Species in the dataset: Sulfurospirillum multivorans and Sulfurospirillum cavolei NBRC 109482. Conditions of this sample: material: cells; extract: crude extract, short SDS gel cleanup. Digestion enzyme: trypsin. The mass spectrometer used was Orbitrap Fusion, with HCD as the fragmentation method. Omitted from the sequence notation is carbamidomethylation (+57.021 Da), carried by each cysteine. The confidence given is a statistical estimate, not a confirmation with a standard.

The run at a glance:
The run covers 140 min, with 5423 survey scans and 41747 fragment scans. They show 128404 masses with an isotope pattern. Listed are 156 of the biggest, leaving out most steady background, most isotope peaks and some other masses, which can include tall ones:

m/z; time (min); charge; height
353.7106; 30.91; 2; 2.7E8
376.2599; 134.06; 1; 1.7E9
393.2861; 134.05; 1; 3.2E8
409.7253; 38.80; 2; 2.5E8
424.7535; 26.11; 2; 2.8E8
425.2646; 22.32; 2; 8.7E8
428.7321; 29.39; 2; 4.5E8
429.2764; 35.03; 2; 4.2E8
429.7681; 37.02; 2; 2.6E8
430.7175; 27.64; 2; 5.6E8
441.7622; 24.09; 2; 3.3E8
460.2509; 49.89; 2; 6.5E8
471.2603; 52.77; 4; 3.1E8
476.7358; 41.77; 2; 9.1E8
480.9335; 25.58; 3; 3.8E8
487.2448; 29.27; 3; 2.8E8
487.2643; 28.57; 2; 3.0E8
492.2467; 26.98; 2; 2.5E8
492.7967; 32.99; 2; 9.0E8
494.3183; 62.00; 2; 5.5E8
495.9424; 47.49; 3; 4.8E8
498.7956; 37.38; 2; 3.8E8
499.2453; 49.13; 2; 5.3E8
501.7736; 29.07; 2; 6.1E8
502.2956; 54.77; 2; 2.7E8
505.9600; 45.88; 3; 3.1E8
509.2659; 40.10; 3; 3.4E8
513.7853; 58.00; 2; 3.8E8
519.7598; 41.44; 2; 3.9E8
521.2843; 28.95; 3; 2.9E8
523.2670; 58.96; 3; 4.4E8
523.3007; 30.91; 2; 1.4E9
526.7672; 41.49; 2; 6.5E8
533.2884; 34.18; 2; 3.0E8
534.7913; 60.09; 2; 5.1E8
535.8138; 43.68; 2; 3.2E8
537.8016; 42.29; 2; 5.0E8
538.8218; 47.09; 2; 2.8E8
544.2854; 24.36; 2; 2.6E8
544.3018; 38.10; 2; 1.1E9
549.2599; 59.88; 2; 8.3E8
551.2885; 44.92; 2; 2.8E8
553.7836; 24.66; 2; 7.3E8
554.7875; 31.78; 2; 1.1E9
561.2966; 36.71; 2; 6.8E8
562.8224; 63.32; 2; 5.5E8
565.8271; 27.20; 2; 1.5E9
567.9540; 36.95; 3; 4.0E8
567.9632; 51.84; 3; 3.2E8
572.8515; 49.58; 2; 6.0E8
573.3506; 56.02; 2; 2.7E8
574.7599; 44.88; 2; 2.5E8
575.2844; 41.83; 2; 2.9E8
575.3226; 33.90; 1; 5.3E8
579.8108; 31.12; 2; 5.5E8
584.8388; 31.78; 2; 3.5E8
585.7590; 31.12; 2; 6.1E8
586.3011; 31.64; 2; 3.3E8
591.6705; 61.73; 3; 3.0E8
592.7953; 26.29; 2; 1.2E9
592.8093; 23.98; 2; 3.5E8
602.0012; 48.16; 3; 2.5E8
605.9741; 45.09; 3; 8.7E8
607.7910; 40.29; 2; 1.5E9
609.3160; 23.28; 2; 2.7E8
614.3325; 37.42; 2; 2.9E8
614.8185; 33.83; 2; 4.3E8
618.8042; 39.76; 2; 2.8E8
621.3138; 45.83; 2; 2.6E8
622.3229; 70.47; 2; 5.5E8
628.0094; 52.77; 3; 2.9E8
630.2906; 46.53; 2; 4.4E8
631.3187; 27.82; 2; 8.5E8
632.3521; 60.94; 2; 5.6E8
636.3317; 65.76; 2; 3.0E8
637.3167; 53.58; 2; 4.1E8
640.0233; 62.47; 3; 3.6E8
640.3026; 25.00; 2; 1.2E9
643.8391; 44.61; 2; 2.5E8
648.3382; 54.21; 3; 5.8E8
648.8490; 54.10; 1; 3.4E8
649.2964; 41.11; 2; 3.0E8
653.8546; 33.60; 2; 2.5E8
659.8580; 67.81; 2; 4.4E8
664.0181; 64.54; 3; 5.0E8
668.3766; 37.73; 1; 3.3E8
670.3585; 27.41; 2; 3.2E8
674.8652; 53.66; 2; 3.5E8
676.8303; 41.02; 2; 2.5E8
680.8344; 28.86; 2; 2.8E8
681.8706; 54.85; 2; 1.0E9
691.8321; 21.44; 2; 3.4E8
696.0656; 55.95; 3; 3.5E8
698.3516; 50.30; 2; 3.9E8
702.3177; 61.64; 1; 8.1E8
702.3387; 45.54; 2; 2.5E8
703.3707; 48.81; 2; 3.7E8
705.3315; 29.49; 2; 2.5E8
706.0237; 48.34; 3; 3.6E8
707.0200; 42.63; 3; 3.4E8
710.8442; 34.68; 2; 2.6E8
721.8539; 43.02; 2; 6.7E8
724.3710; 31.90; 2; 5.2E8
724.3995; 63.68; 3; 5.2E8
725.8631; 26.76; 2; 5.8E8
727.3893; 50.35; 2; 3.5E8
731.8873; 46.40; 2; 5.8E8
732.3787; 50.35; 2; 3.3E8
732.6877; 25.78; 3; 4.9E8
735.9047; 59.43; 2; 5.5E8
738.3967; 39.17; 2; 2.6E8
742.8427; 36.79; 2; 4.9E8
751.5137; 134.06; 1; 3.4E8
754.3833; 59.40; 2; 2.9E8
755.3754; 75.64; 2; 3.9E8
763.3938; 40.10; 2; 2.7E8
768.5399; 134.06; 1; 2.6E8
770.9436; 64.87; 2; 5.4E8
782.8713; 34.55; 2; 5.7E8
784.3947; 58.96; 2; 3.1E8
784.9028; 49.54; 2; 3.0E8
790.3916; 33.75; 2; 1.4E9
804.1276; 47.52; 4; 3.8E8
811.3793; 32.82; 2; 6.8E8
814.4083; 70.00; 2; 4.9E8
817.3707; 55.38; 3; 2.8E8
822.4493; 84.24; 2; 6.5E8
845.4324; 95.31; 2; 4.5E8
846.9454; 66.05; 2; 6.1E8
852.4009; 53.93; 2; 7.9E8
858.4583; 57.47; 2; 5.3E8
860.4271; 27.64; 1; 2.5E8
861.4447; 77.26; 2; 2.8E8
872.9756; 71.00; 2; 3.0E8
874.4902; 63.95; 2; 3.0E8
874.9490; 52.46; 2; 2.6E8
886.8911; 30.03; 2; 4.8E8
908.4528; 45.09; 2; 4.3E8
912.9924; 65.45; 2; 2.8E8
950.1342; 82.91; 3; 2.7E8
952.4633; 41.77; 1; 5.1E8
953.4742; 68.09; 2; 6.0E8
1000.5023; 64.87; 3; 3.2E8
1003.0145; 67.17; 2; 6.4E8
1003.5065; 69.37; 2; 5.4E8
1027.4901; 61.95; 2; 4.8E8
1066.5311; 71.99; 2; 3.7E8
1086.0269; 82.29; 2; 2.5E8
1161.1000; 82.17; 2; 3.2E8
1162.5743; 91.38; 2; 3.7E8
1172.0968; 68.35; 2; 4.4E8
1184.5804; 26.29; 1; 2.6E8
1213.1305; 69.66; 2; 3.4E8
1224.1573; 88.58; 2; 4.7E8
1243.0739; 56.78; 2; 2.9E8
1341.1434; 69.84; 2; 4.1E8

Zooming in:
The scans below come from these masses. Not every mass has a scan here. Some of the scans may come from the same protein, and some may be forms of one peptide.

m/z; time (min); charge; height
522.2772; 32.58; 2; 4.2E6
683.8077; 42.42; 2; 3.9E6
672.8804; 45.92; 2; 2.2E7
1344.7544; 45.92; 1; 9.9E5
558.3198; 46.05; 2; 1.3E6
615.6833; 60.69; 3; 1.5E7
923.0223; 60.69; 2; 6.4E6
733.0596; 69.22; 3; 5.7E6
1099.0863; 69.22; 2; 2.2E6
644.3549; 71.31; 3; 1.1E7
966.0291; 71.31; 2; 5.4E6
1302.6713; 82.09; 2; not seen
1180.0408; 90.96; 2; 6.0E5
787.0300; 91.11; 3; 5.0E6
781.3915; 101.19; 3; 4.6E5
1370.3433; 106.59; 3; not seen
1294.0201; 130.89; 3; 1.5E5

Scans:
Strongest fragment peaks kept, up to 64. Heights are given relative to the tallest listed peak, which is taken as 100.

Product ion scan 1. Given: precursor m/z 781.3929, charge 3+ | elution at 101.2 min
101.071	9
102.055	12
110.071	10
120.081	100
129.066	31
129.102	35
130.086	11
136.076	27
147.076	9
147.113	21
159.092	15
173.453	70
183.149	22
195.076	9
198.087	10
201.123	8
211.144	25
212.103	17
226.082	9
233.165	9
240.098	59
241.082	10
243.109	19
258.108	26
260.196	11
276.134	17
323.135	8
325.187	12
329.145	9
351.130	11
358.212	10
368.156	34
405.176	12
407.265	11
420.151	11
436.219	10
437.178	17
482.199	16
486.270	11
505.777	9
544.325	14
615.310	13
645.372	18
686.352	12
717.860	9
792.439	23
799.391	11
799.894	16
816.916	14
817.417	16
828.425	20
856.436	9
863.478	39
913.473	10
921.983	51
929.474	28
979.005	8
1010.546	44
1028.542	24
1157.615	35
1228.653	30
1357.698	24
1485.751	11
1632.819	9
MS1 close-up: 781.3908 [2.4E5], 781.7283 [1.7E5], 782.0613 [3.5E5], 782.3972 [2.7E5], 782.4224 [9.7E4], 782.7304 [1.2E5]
Peak assignments: 147.11 y1 +K | 260.20 y2 +L | 407.27 y3 +F | 544.33 y4 +H | 645.37 y5 +T | 792.44 y6 +F | 863.48 y7 +A | 1010.55 y8 +F | 505.78 y8^2+ | 1157.62 y9 +F | 1228.65 y10 +A | 1357.70 y11 +E | 1485.75 y12 +Q | 1632.82 y13 +F | 816.92 y13^2+ | 921.98 y15^2+ +PL | 979.01 y16^2+ +N | 258.11 b2 +EQ | 129.10 y1-18 | 130.09 y1-17 | 913.47 y15-17^2+ | 240.10 b2-18 | 241.08 b2-17 | 368.16 b3-18 | 482.20 b4-18 | 102.06 a1 | 183.15 int PL-28 | 211.14 int PL | 212.10 int NP | 243.11 int QN | 276.13 int FQ | 325.19 int NPL | 329.15 int QEA | 358.21 int PLF | 405.18 int FQE | 486.27 int PLFQ | 615.31 int PLFQE | 686.35 int PLFQEA | 101.07 imm(Q) | 110.07 imm(H) | 120.08 imm(F) | 817.42 y13^2+ M+1
Shortlist:
  EQQNPLFQEAFFAFTHFLK (firm)

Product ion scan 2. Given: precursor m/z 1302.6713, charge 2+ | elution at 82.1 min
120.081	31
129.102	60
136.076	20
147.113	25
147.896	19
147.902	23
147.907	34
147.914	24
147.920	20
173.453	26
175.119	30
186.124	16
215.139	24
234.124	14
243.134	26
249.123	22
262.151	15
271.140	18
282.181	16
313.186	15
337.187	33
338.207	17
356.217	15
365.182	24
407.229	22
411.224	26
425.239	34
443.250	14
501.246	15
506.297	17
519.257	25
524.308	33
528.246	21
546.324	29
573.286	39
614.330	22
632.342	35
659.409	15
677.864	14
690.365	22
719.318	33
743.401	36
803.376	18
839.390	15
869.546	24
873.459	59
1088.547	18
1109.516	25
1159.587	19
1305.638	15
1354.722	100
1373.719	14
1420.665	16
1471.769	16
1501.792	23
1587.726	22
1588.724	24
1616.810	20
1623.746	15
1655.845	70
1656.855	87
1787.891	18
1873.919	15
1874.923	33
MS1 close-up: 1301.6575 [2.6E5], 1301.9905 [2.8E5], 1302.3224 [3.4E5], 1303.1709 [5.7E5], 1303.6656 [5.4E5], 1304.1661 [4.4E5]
Peak assignments: 175.12 y1 +R | 262.15 y2 +S | 873.46 y7 | 1088.55 y9 +NT | 1159.59 y10 +A | 1373.72 y12 +TL | 1655.85 y15 +PNA | 1873.92 y17 +SM | 249.12 b2 +TF | 519.26 b5 +AQA | 632.34 b6 +L | 501.25 b5-18 | 614.33 b6-18 | 271.14 int AQA | 313.19 int QAL | 120.08 imm(F) | 1656.86 y15 M+1
Shortlist:
  TFAQALVSMPNATLANTPITNWSR (good)

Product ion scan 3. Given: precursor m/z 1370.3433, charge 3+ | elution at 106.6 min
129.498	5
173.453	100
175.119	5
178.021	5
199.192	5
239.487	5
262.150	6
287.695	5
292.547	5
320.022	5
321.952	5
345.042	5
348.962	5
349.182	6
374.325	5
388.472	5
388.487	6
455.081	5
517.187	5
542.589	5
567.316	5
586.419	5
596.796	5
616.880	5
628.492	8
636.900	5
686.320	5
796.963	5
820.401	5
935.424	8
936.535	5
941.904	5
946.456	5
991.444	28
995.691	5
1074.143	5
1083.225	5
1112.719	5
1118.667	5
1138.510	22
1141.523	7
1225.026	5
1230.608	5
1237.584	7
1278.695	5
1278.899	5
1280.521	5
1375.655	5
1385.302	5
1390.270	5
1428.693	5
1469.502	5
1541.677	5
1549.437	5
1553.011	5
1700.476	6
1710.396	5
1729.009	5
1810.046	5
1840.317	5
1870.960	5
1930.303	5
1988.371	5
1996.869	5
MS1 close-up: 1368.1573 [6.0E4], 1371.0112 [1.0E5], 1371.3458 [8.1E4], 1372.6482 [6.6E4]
Peak assignments: nothing assigned
Shortlist: no peptide assigned

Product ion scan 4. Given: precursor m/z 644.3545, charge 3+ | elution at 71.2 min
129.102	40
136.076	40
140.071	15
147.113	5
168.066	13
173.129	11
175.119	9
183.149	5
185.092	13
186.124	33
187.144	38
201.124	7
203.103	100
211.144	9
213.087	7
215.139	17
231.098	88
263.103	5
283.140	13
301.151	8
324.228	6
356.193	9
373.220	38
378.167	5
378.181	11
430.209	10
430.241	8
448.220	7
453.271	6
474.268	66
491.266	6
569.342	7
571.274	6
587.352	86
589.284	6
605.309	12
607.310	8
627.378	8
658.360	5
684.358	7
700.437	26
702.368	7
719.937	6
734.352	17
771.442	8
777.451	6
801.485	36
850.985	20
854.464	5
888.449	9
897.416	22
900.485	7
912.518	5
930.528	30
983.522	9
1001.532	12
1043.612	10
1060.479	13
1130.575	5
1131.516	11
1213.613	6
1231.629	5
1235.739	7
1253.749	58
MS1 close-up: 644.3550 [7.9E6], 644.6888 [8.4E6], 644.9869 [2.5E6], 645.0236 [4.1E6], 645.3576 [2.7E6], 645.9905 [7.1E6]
Peak assignments: 175.12 y1 +R | 373.22 y3 +PT | 474.27 y4 +T | 587.35 y5 +L | 700.44 y6 +L | 801.49 y7 +T | 930.53 y8 +E | 1043.61 y9 +I | 1253.75 y11 +PL | 627.38 y11^2+ | 719.94 y13^2+ +GK | 777.45 y14^2+ +D | 850.99 y15^2+ +F | 231.10 b2 +TE | 378.17 b3 +F | 888.45 b8 | 1001.53 b9 +I | 1130.58 b10 +E | 1231.63 b11 +T | 356.19 y3-17 | 569.34 y5-18 | 912.52 y8-18 | 1235.74 y11-18 | 213.09 b2-18 | 983.52 b9-18 | 1213.61 b11-18 | 607.31 b11-18^2+ | 203.10 a2 | 183.15 int PL-28 | 186.12 int GK | 187.14 int TL-28 | 211.14 int PL | 215.14 int TL | 263.10 int FD | 301.15 int DGK | 324.23 int PLI | 448.22 int FDGK | 453.27 int PLIE
Shortlist:
  TEFDGKPLIETLLTPTR (firm)

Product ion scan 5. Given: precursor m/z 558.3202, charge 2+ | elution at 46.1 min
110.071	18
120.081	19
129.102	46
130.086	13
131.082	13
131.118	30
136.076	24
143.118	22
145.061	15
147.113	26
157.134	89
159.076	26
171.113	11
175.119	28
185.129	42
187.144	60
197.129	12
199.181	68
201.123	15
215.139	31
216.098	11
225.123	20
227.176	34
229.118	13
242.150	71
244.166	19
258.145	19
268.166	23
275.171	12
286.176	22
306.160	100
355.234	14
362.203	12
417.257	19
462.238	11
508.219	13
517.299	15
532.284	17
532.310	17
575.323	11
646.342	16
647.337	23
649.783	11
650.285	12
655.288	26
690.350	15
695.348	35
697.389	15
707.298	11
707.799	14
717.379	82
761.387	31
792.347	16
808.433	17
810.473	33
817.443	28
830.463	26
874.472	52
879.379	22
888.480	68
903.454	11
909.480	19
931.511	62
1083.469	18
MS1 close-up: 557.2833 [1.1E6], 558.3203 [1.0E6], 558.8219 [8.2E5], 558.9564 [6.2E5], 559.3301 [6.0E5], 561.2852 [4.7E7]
Peak assignments: 147.11 y1 +K | 275.17 y2 +Q | 517.30 y4 +LE | 646.34 y5 +E | 717.38 y6 +A | 830.46 y7 +I | 931.51 y8 +T | 185.13 b2 +AI | 286.18 b3 +T | 129.10 y1-18 | 130.09 y1-17 | 258.15 y2-17 | 268.17 b3-18 | 157.13 a2
Shortlist:
  AITIAELEQK (firm)
Further peaks fit a co-eluting peptide: SGLDSQGFSHFSDMR (3+, m/z 557.58): 145.06 b2 | 175.12 y1 | 306.16 y2 | 508.22 y4 | 655.29 y5 | 792.35 y6 | 879.38 y7 | 1083.47 y9

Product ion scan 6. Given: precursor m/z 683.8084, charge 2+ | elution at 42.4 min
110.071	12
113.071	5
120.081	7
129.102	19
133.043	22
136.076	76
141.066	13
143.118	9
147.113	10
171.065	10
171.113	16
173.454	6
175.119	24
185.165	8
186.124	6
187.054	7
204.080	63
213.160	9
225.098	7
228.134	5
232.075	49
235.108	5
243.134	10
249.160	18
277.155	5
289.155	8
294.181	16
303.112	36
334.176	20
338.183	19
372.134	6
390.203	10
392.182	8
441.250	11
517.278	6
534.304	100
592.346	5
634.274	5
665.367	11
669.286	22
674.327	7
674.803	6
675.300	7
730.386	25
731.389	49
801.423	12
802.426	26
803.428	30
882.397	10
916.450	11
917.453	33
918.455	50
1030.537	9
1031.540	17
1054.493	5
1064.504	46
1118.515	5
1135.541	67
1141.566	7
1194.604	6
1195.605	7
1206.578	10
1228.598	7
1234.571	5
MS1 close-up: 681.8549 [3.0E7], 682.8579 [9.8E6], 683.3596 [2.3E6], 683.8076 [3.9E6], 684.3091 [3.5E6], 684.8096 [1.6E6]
Peak assignments: nothing assigned
Shortlist: unknown

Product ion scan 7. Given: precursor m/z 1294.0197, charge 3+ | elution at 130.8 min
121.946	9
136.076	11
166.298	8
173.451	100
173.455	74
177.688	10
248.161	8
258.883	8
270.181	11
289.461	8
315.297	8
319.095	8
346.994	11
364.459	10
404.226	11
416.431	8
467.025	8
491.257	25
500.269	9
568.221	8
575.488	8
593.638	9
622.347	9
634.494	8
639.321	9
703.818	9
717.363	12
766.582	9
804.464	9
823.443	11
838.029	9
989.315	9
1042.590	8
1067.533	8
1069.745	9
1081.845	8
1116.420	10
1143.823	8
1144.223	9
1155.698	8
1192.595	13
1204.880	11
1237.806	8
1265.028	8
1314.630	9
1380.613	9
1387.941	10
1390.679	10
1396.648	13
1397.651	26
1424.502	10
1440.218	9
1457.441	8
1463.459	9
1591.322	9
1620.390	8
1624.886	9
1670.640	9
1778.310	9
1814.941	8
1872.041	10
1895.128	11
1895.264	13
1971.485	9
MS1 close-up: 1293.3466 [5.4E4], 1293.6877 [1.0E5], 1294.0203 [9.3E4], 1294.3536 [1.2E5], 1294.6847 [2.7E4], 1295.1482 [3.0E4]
Peak assignments: nothing assigned
Shortlist: unknown

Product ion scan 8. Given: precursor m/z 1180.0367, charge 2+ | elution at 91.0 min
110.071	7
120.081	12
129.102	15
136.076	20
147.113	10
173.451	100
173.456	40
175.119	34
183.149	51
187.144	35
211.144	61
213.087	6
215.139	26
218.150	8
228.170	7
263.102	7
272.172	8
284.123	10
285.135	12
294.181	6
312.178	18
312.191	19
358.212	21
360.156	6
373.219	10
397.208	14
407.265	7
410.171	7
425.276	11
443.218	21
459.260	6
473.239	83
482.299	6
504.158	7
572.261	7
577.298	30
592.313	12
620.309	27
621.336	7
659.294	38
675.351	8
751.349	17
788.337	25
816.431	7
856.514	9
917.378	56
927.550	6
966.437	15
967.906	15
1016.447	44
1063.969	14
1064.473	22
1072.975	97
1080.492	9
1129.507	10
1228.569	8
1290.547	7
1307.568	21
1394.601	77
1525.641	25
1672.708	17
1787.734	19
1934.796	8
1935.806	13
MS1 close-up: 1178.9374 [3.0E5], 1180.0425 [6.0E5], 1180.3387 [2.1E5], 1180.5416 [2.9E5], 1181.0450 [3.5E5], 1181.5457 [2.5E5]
Peak assignments: 175.12 y1 +R | 312.18 y2 +H | 443.22 y3 +M | 572.26 y4 +E | 659.29 y5 +S | 788.34 y6 +E | 917.38 y7 +E | 1016.45 y8 +V | 1307.57 y10 +QY | 1394.60 y11 +S | 1525.64 y12 +M | 1672.71 y13 +F | 1787.73 y14 +D | 1934.80 y15 +F | 967.91 y15^2+ | 1072.98 y17^2+ +PI | 1129.51 y18^2+ +L | 215.14 b2 +TL | 312.19 b3 +P | 425.28 b4 +I | 1290.55 y10-17 | 1063.97 y17-18^2+ | 294.18 b3-18 | 407.27 b4-18 | 816.43 b7-18 | 187.14 a2 | 183.15 int LP-28 | 211.14 int LP | 263.10 int FD | 358.21 int PIF | 410.17 int FDF | 473.24 int PIFD | 620.31 int PIFDF | 751.35 int PIFDFM | 110.07 imm(H) | 120.08 imm(F) | 136.08 imm(Y) | 1064.47 y17-18^2+ M+1 | 1935.81 y15 M+1
Shortlist:
  TLPIFDFMSQYVEESEMHR (firm)

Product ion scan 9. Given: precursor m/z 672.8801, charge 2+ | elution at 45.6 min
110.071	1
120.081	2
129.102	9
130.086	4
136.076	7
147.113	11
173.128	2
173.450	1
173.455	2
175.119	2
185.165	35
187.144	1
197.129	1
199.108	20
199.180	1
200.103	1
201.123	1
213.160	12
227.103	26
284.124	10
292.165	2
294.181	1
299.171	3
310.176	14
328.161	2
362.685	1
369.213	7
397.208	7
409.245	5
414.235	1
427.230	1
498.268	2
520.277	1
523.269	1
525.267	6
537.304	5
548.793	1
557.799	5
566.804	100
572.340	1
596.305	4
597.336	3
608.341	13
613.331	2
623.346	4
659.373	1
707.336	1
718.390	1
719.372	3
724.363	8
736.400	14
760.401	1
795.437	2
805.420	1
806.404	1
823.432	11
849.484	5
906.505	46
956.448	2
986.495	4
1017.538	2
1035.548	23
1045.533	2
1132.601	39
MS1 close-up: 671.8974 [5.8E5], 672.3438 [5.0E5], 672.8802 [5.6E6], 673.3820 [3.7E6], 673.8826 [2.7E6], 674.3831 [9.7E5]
Peak assignments: 147.11 y1 +K | 310.18 y2 +Y | 409.25 y3 +V | 537.30 y4 +Q | 608.34 y5 +A | 736.40 y6 +Q | 849.48 y7 +L | 906.51 y8 +G | 1035.55 y9 +E | 1132.60 y10 +P | 566.80 y10^2+ | 623.35 y11^2+ +L | 213.16 b2 +VL | 129.10 y1-18 | 130.09 y1-17 | 292.17 y2-18 | 520.28 y4-17 | 719.37 y6-17 | 1017.54 y9-18 | 557.80 y10-18^2+ | 185.17 a2 | 199.11 int PE-28 | 200.10 int QA | 227.10 int PE | 284.12 int PEG | 299.17 int GLQ | 328.16 int QAQ | 397.21 int LPEG | 427.23 int QAQV | 525.27 int PEGLQ | 596.31 int PEGLQA | 136.08 imm(Y)
Shortlist:
  VLPEGLQAQVYK (firm)

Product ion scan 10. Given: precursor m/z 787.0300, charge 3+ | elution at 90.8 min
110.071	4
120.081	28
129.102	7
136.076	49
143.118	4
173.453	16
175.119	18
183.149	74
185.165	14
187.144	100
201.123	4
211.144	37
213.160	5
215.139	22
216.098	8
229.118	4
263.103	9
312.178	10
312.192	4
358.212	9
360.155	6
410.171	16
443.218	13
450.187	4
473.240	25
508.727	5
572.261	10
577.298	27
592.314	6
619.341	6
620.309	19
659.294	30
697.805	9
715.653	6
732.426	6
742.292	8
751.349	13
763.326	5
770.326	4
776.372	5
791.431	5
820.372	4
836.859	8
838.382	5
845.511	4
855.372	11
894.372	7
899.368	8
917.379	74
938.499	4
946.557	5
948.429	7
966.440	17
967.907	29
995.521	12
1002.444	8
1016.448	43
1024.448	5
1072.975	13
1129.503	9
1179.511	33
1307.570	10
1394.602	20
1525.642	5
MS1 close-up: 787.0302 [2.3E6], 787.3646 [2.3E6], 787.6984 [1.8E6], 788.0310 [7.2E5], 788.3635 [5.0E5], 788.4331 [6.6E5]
Same neutral mass as scan 8, at another charge and at about the same time. Recurring here: that scan's y5, y7, y8, y10, y11, y12, y15^2+ and y17^2+.
Peak assignments: 175.12 y1 +R | 312.18 y2 +H | 443.22 y3 +M | 572.26 y4 +E | 659.29 y5 +S | 917.38 y7 +EE | 1016.45 y8 +V | 508.73 y8^2+ | 1179.51 y9 +Y | 1307.57 y10 +Q | 1394.60 y11 +S | 697.81 y11^2+ | 1525.64 y12 +M | 763.33 y12^2+ | 836.86 y13^2+ +F | 894.37 y14^2+ +D | 967.91 y15^2+ +F | 1024.45 y16^2+ +I | 1072.98 y17^2+ +P | 715.65 y17^3+ | 215.14 b2 +TL | 312.19 b3 +P | 770.33 y6-18 | 899.37 y7-18 | 450.19 y7-18^2+ | 187.14 a2 | 183.15 int LP-28 | 201.12 int VE-28 | 211.14 int LP | 216.10 int SQ | 229.12 int VE | 263.10 int FD | 358.21 int PIF | 410.17 int FDF | 473.24 int PIFD | 620.31 int PIFDF | 751.35 int PIFDFM | 110.07 imm(H) | 120.08 imm(F) | 136.08 imm(Y)
Shortlist:
  TLPIFDFMSQYVEESEMHR (firm)
Further peaks fit a co-eluting peptide: FHGGDNNLFYSLGFTIPFDAK (3+, m/z 787.38): 577.30 y5 | 742.29 b7 | 791.43 y7 | 855.37 b8 | 938.50 y8 | 995.52 y9 | 1002.44 b9

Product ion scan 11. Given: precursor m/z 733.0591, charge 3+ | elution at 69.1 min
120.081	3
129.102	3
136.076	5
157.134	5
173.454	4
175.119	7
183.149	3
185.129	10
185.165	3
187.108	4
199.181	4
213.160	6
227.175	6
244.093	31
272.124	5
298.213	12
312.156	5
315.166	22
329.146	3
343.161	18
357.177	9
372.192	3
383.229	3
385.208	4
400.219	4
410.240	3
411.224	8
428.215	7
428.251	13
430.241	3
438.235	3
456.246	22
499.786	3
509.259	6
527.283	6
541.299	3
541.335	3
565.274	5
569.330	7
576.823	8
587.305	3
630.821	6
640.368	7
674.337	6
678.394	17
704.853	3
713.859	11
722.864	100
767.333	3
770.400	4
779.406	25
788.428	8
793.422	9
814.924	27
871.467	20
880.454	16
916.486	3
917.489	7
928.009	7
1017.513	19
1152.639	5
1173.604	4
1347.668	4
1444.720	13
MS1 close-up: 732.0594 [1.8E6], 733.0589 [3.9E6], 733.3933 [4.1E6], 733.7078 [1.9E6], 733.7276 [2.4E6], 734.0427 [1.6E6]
Peak assignments: 175.12 y1 +R | 678.39 y6 | 793.42 y7 +N(deam) | 880.45 y8 +S | 1017.51 y9 +H | 509.26 y9^2+ | 1173.60 y11 +GV | 587.31 y11^2+ | 630.82 y12^2+ +S | 1347.67 y13 +S | 674.34 y13^2+ | 1444.72 y14 +P | 722.86 y14^2+ | 779.41 y15^2+ +L | 814.92 y16^2+ +A | 871.47 y17^2+ +I | 928.01 y18^2+ +L | 244.09 b3 +AGD | 343.16 b4 +V | 456.25 b5 +L | 569.33 b6 +I | 640.37 b7 +A | 713.86 y14-18^2+ | 770.40 y15-18^2+ | 438.24 b5-18 | 315.17 a4 | 428.25 a5 | 541.34 a6 | 157.13 int IA-28 | 185.13 int IA | 185.17 int VL-28 | 199.18 int LI-28 | 213.16 int VL | 227.18 int LI | 272.12 int GDV | 298.21 int LIA | 329.15 int PSSG | 385.21 int GDVL | 428.22 int PSSGV | 565.27 int PSSGVH | 120.08 imm(F)
Shortlist:
  AGDVLIALPSSGVHSN(deam)GFSLVR (firm)

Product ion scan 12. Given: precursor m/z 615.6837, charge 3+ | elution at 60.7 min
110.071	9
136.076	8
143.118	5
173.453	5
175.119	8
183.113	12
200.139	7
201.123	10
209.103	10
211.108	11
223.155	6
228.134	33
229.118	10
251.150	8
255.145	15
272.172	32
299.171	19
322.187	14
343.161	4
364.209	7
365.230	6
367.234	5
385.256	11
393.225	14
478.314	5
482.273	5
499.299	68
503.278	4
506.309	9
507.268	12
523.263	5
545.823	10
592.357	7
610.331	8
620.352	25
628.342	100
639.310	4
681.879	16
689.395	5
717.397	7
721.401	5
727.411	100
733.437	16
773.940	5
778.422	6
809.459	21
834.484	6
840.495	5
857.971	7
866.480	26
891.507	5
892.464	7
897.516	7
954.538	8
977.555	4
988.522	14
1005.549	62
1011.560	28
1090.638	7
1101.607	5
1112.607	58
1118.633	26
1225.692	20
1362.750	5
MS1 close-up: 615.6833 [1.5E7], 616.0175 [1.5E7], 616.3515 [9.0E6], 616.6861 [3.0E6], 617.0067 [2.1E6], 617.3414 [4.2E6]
Peak assignments: 175.12 y1 +R | 272.17 y2 +P | 385.26 y3 +L | 499.30 y4 +N | 628.34 y5 +E | 727.41 y6 +V | 364.21 y6^2+ | 840.50 y7 +I | 897.52 y8 +G | 954.54 y9 +G | 1011.56 y10 +G | 1112.61 y11 +T | 1225.69 y12 +I | 1362.75 y13 +H | 681.88 y13^2+ | 717.40 y14^2+ +A | 773.94 y15^2+ +L | 809.46 y16^2+ +A | 866.48 y17^2+ +N | 228.13 b2 +IN | 299.17 b3 +A | 620.35 b6 +LAH | 733.44 b7 +I | 834.48 b8 +T | 891.51 b9 +G | 1005.55 b11 +GG | 503.28 b11^2+ | 1118.63 b12 +I | 255.15 y2-17 | 482.27 y4-17 | 610.33 y5-18 | 857.97 y17-17^2+ | 211.11 b2-17 | 988.52 b11-17 | 1101.61 b12-17 | 200.14 a2 | 592.36 a6 | 977.56 a11 | 1090.64 a12 | 201.12 int VE-28 | 209.10 int AH | 223.16 int HI-28 | 229.12 int VE | 251.15 int HI | 322.19 int LAH | 343.16 int VEN | 393.23 int ALAH | 110.07 imm(H)
Shortlist:
  INALAHITGGGIVENLPR (firm)

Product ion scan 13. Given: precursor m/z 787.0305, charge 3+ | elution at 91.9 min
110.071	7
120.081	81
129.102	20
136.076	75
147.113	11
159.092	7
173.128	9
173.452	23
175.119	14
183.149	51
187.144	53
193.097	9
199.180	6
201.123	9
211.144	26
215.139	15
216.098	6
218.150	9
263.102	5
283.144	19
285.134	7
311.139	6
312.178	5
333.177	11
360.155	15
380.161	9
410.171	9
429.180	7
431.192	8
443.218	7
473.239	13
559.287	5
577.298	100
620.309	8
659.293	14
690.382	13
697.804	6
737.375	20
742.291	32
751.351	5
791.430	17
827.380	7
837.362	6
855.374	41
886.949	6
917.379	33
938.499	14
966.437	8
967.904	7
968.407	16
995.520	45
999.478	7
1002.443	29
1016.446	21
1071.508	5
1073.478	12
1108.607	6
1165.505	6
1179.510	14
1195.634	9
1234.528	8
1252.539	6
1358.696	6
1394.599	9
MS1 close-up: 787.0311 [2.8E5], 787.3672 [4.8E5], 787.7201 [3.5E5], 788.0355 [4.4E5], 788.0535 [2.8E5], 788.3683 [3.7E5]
The same precursor as scan 10. The peaks in common include that scan's y3, y5, y7, y8, y9, y11, y11^2+ and y15^2+.
Peak assignments: 175.12 y1 +R | 312.18 y2 +H | 443.22 y3 +M | 659.29 y5 +SE | 917.38 y7 +EE | 1016.45 y8 +V | 1179.51 y9 +Y | 1394.60 y11 +SQ | 697.80 y11^2+ | 967.90 y15^2+ | 215.14 b2 +TL | 187.14 a2 | 410.17 int FDF | 473.24 int PIFD | 620.31 int PIFDF | 751.35 int PIFDFM | 110.07 imm(H) | 120.08 imm(F) | 136.08 imm(Y) | 968.41 y15^2+ M+1
Shortlist:
  TLPIFDFMSQYVEESEMHR (firm)

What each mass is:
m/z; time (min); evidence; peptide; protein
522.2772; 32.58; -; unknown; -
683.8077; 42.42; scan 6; unknown; -
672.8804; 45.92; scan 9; VLPEGLQAQVYK; purM
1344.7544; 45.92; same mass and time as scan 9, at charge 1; VLPEGLQAQVYK; purM
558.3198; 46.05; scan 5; AITIAELEQK; Cas 4 domain-containing protein (A0AA86AP05)
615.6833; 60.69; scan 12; INALAHITGGGIVENLPR; purM
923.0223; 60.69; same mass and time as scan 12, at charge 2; INALAHITGGGIVENLPR; purM
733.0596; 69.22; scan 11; AGDVLIALPSSGVHSN(deam)GFSLVR; purM
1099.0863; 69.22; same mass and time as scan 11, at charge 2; AGDVLIALPSSGVHSN(deam)GFSLVR; purM
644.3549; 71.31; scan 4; TEFDGKPLIETLLTPTR; purM
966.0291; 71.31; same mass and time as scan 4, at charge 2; TEFDGKPLIETLLTPTR; purM
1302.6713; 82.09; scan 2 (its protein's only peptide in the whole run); TFAQALVSMPNATLANTPITNWSR; Small-conductance mechanosensitive channel (A0AA86ANM1) (rests on one peptide)
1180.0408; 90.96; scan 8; TLPIFDFMSQYVEESEMHR; purM
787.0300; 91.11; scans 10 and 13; TLPIFDFMSQYVEESEMHR; purM
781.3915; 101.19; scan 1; EQQNPLFQEAFFAFTHFLK; Cas 4 domain-containing protein (A0AA86AP05)
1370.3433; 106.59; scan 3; unknown; -
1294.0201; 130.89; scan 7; unknown; -

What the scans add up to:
- Scans 1 and 5: 2 peptides of Cas 4 domain-containing protein (SMUL_2648, A0AA86AP05). These scans cover residues 28-37 and 362-380 of its 782 residues.
- Scans 4, 8, 9, 10, 11, 12 and 13: 5 peptides of Phosphoribosylformylglycinamidine cyclo-ligase (purM, A0AA86AKT1). These scans cover residues 174-195, 208-224, 237-266 and 271-289 of its 331 residues.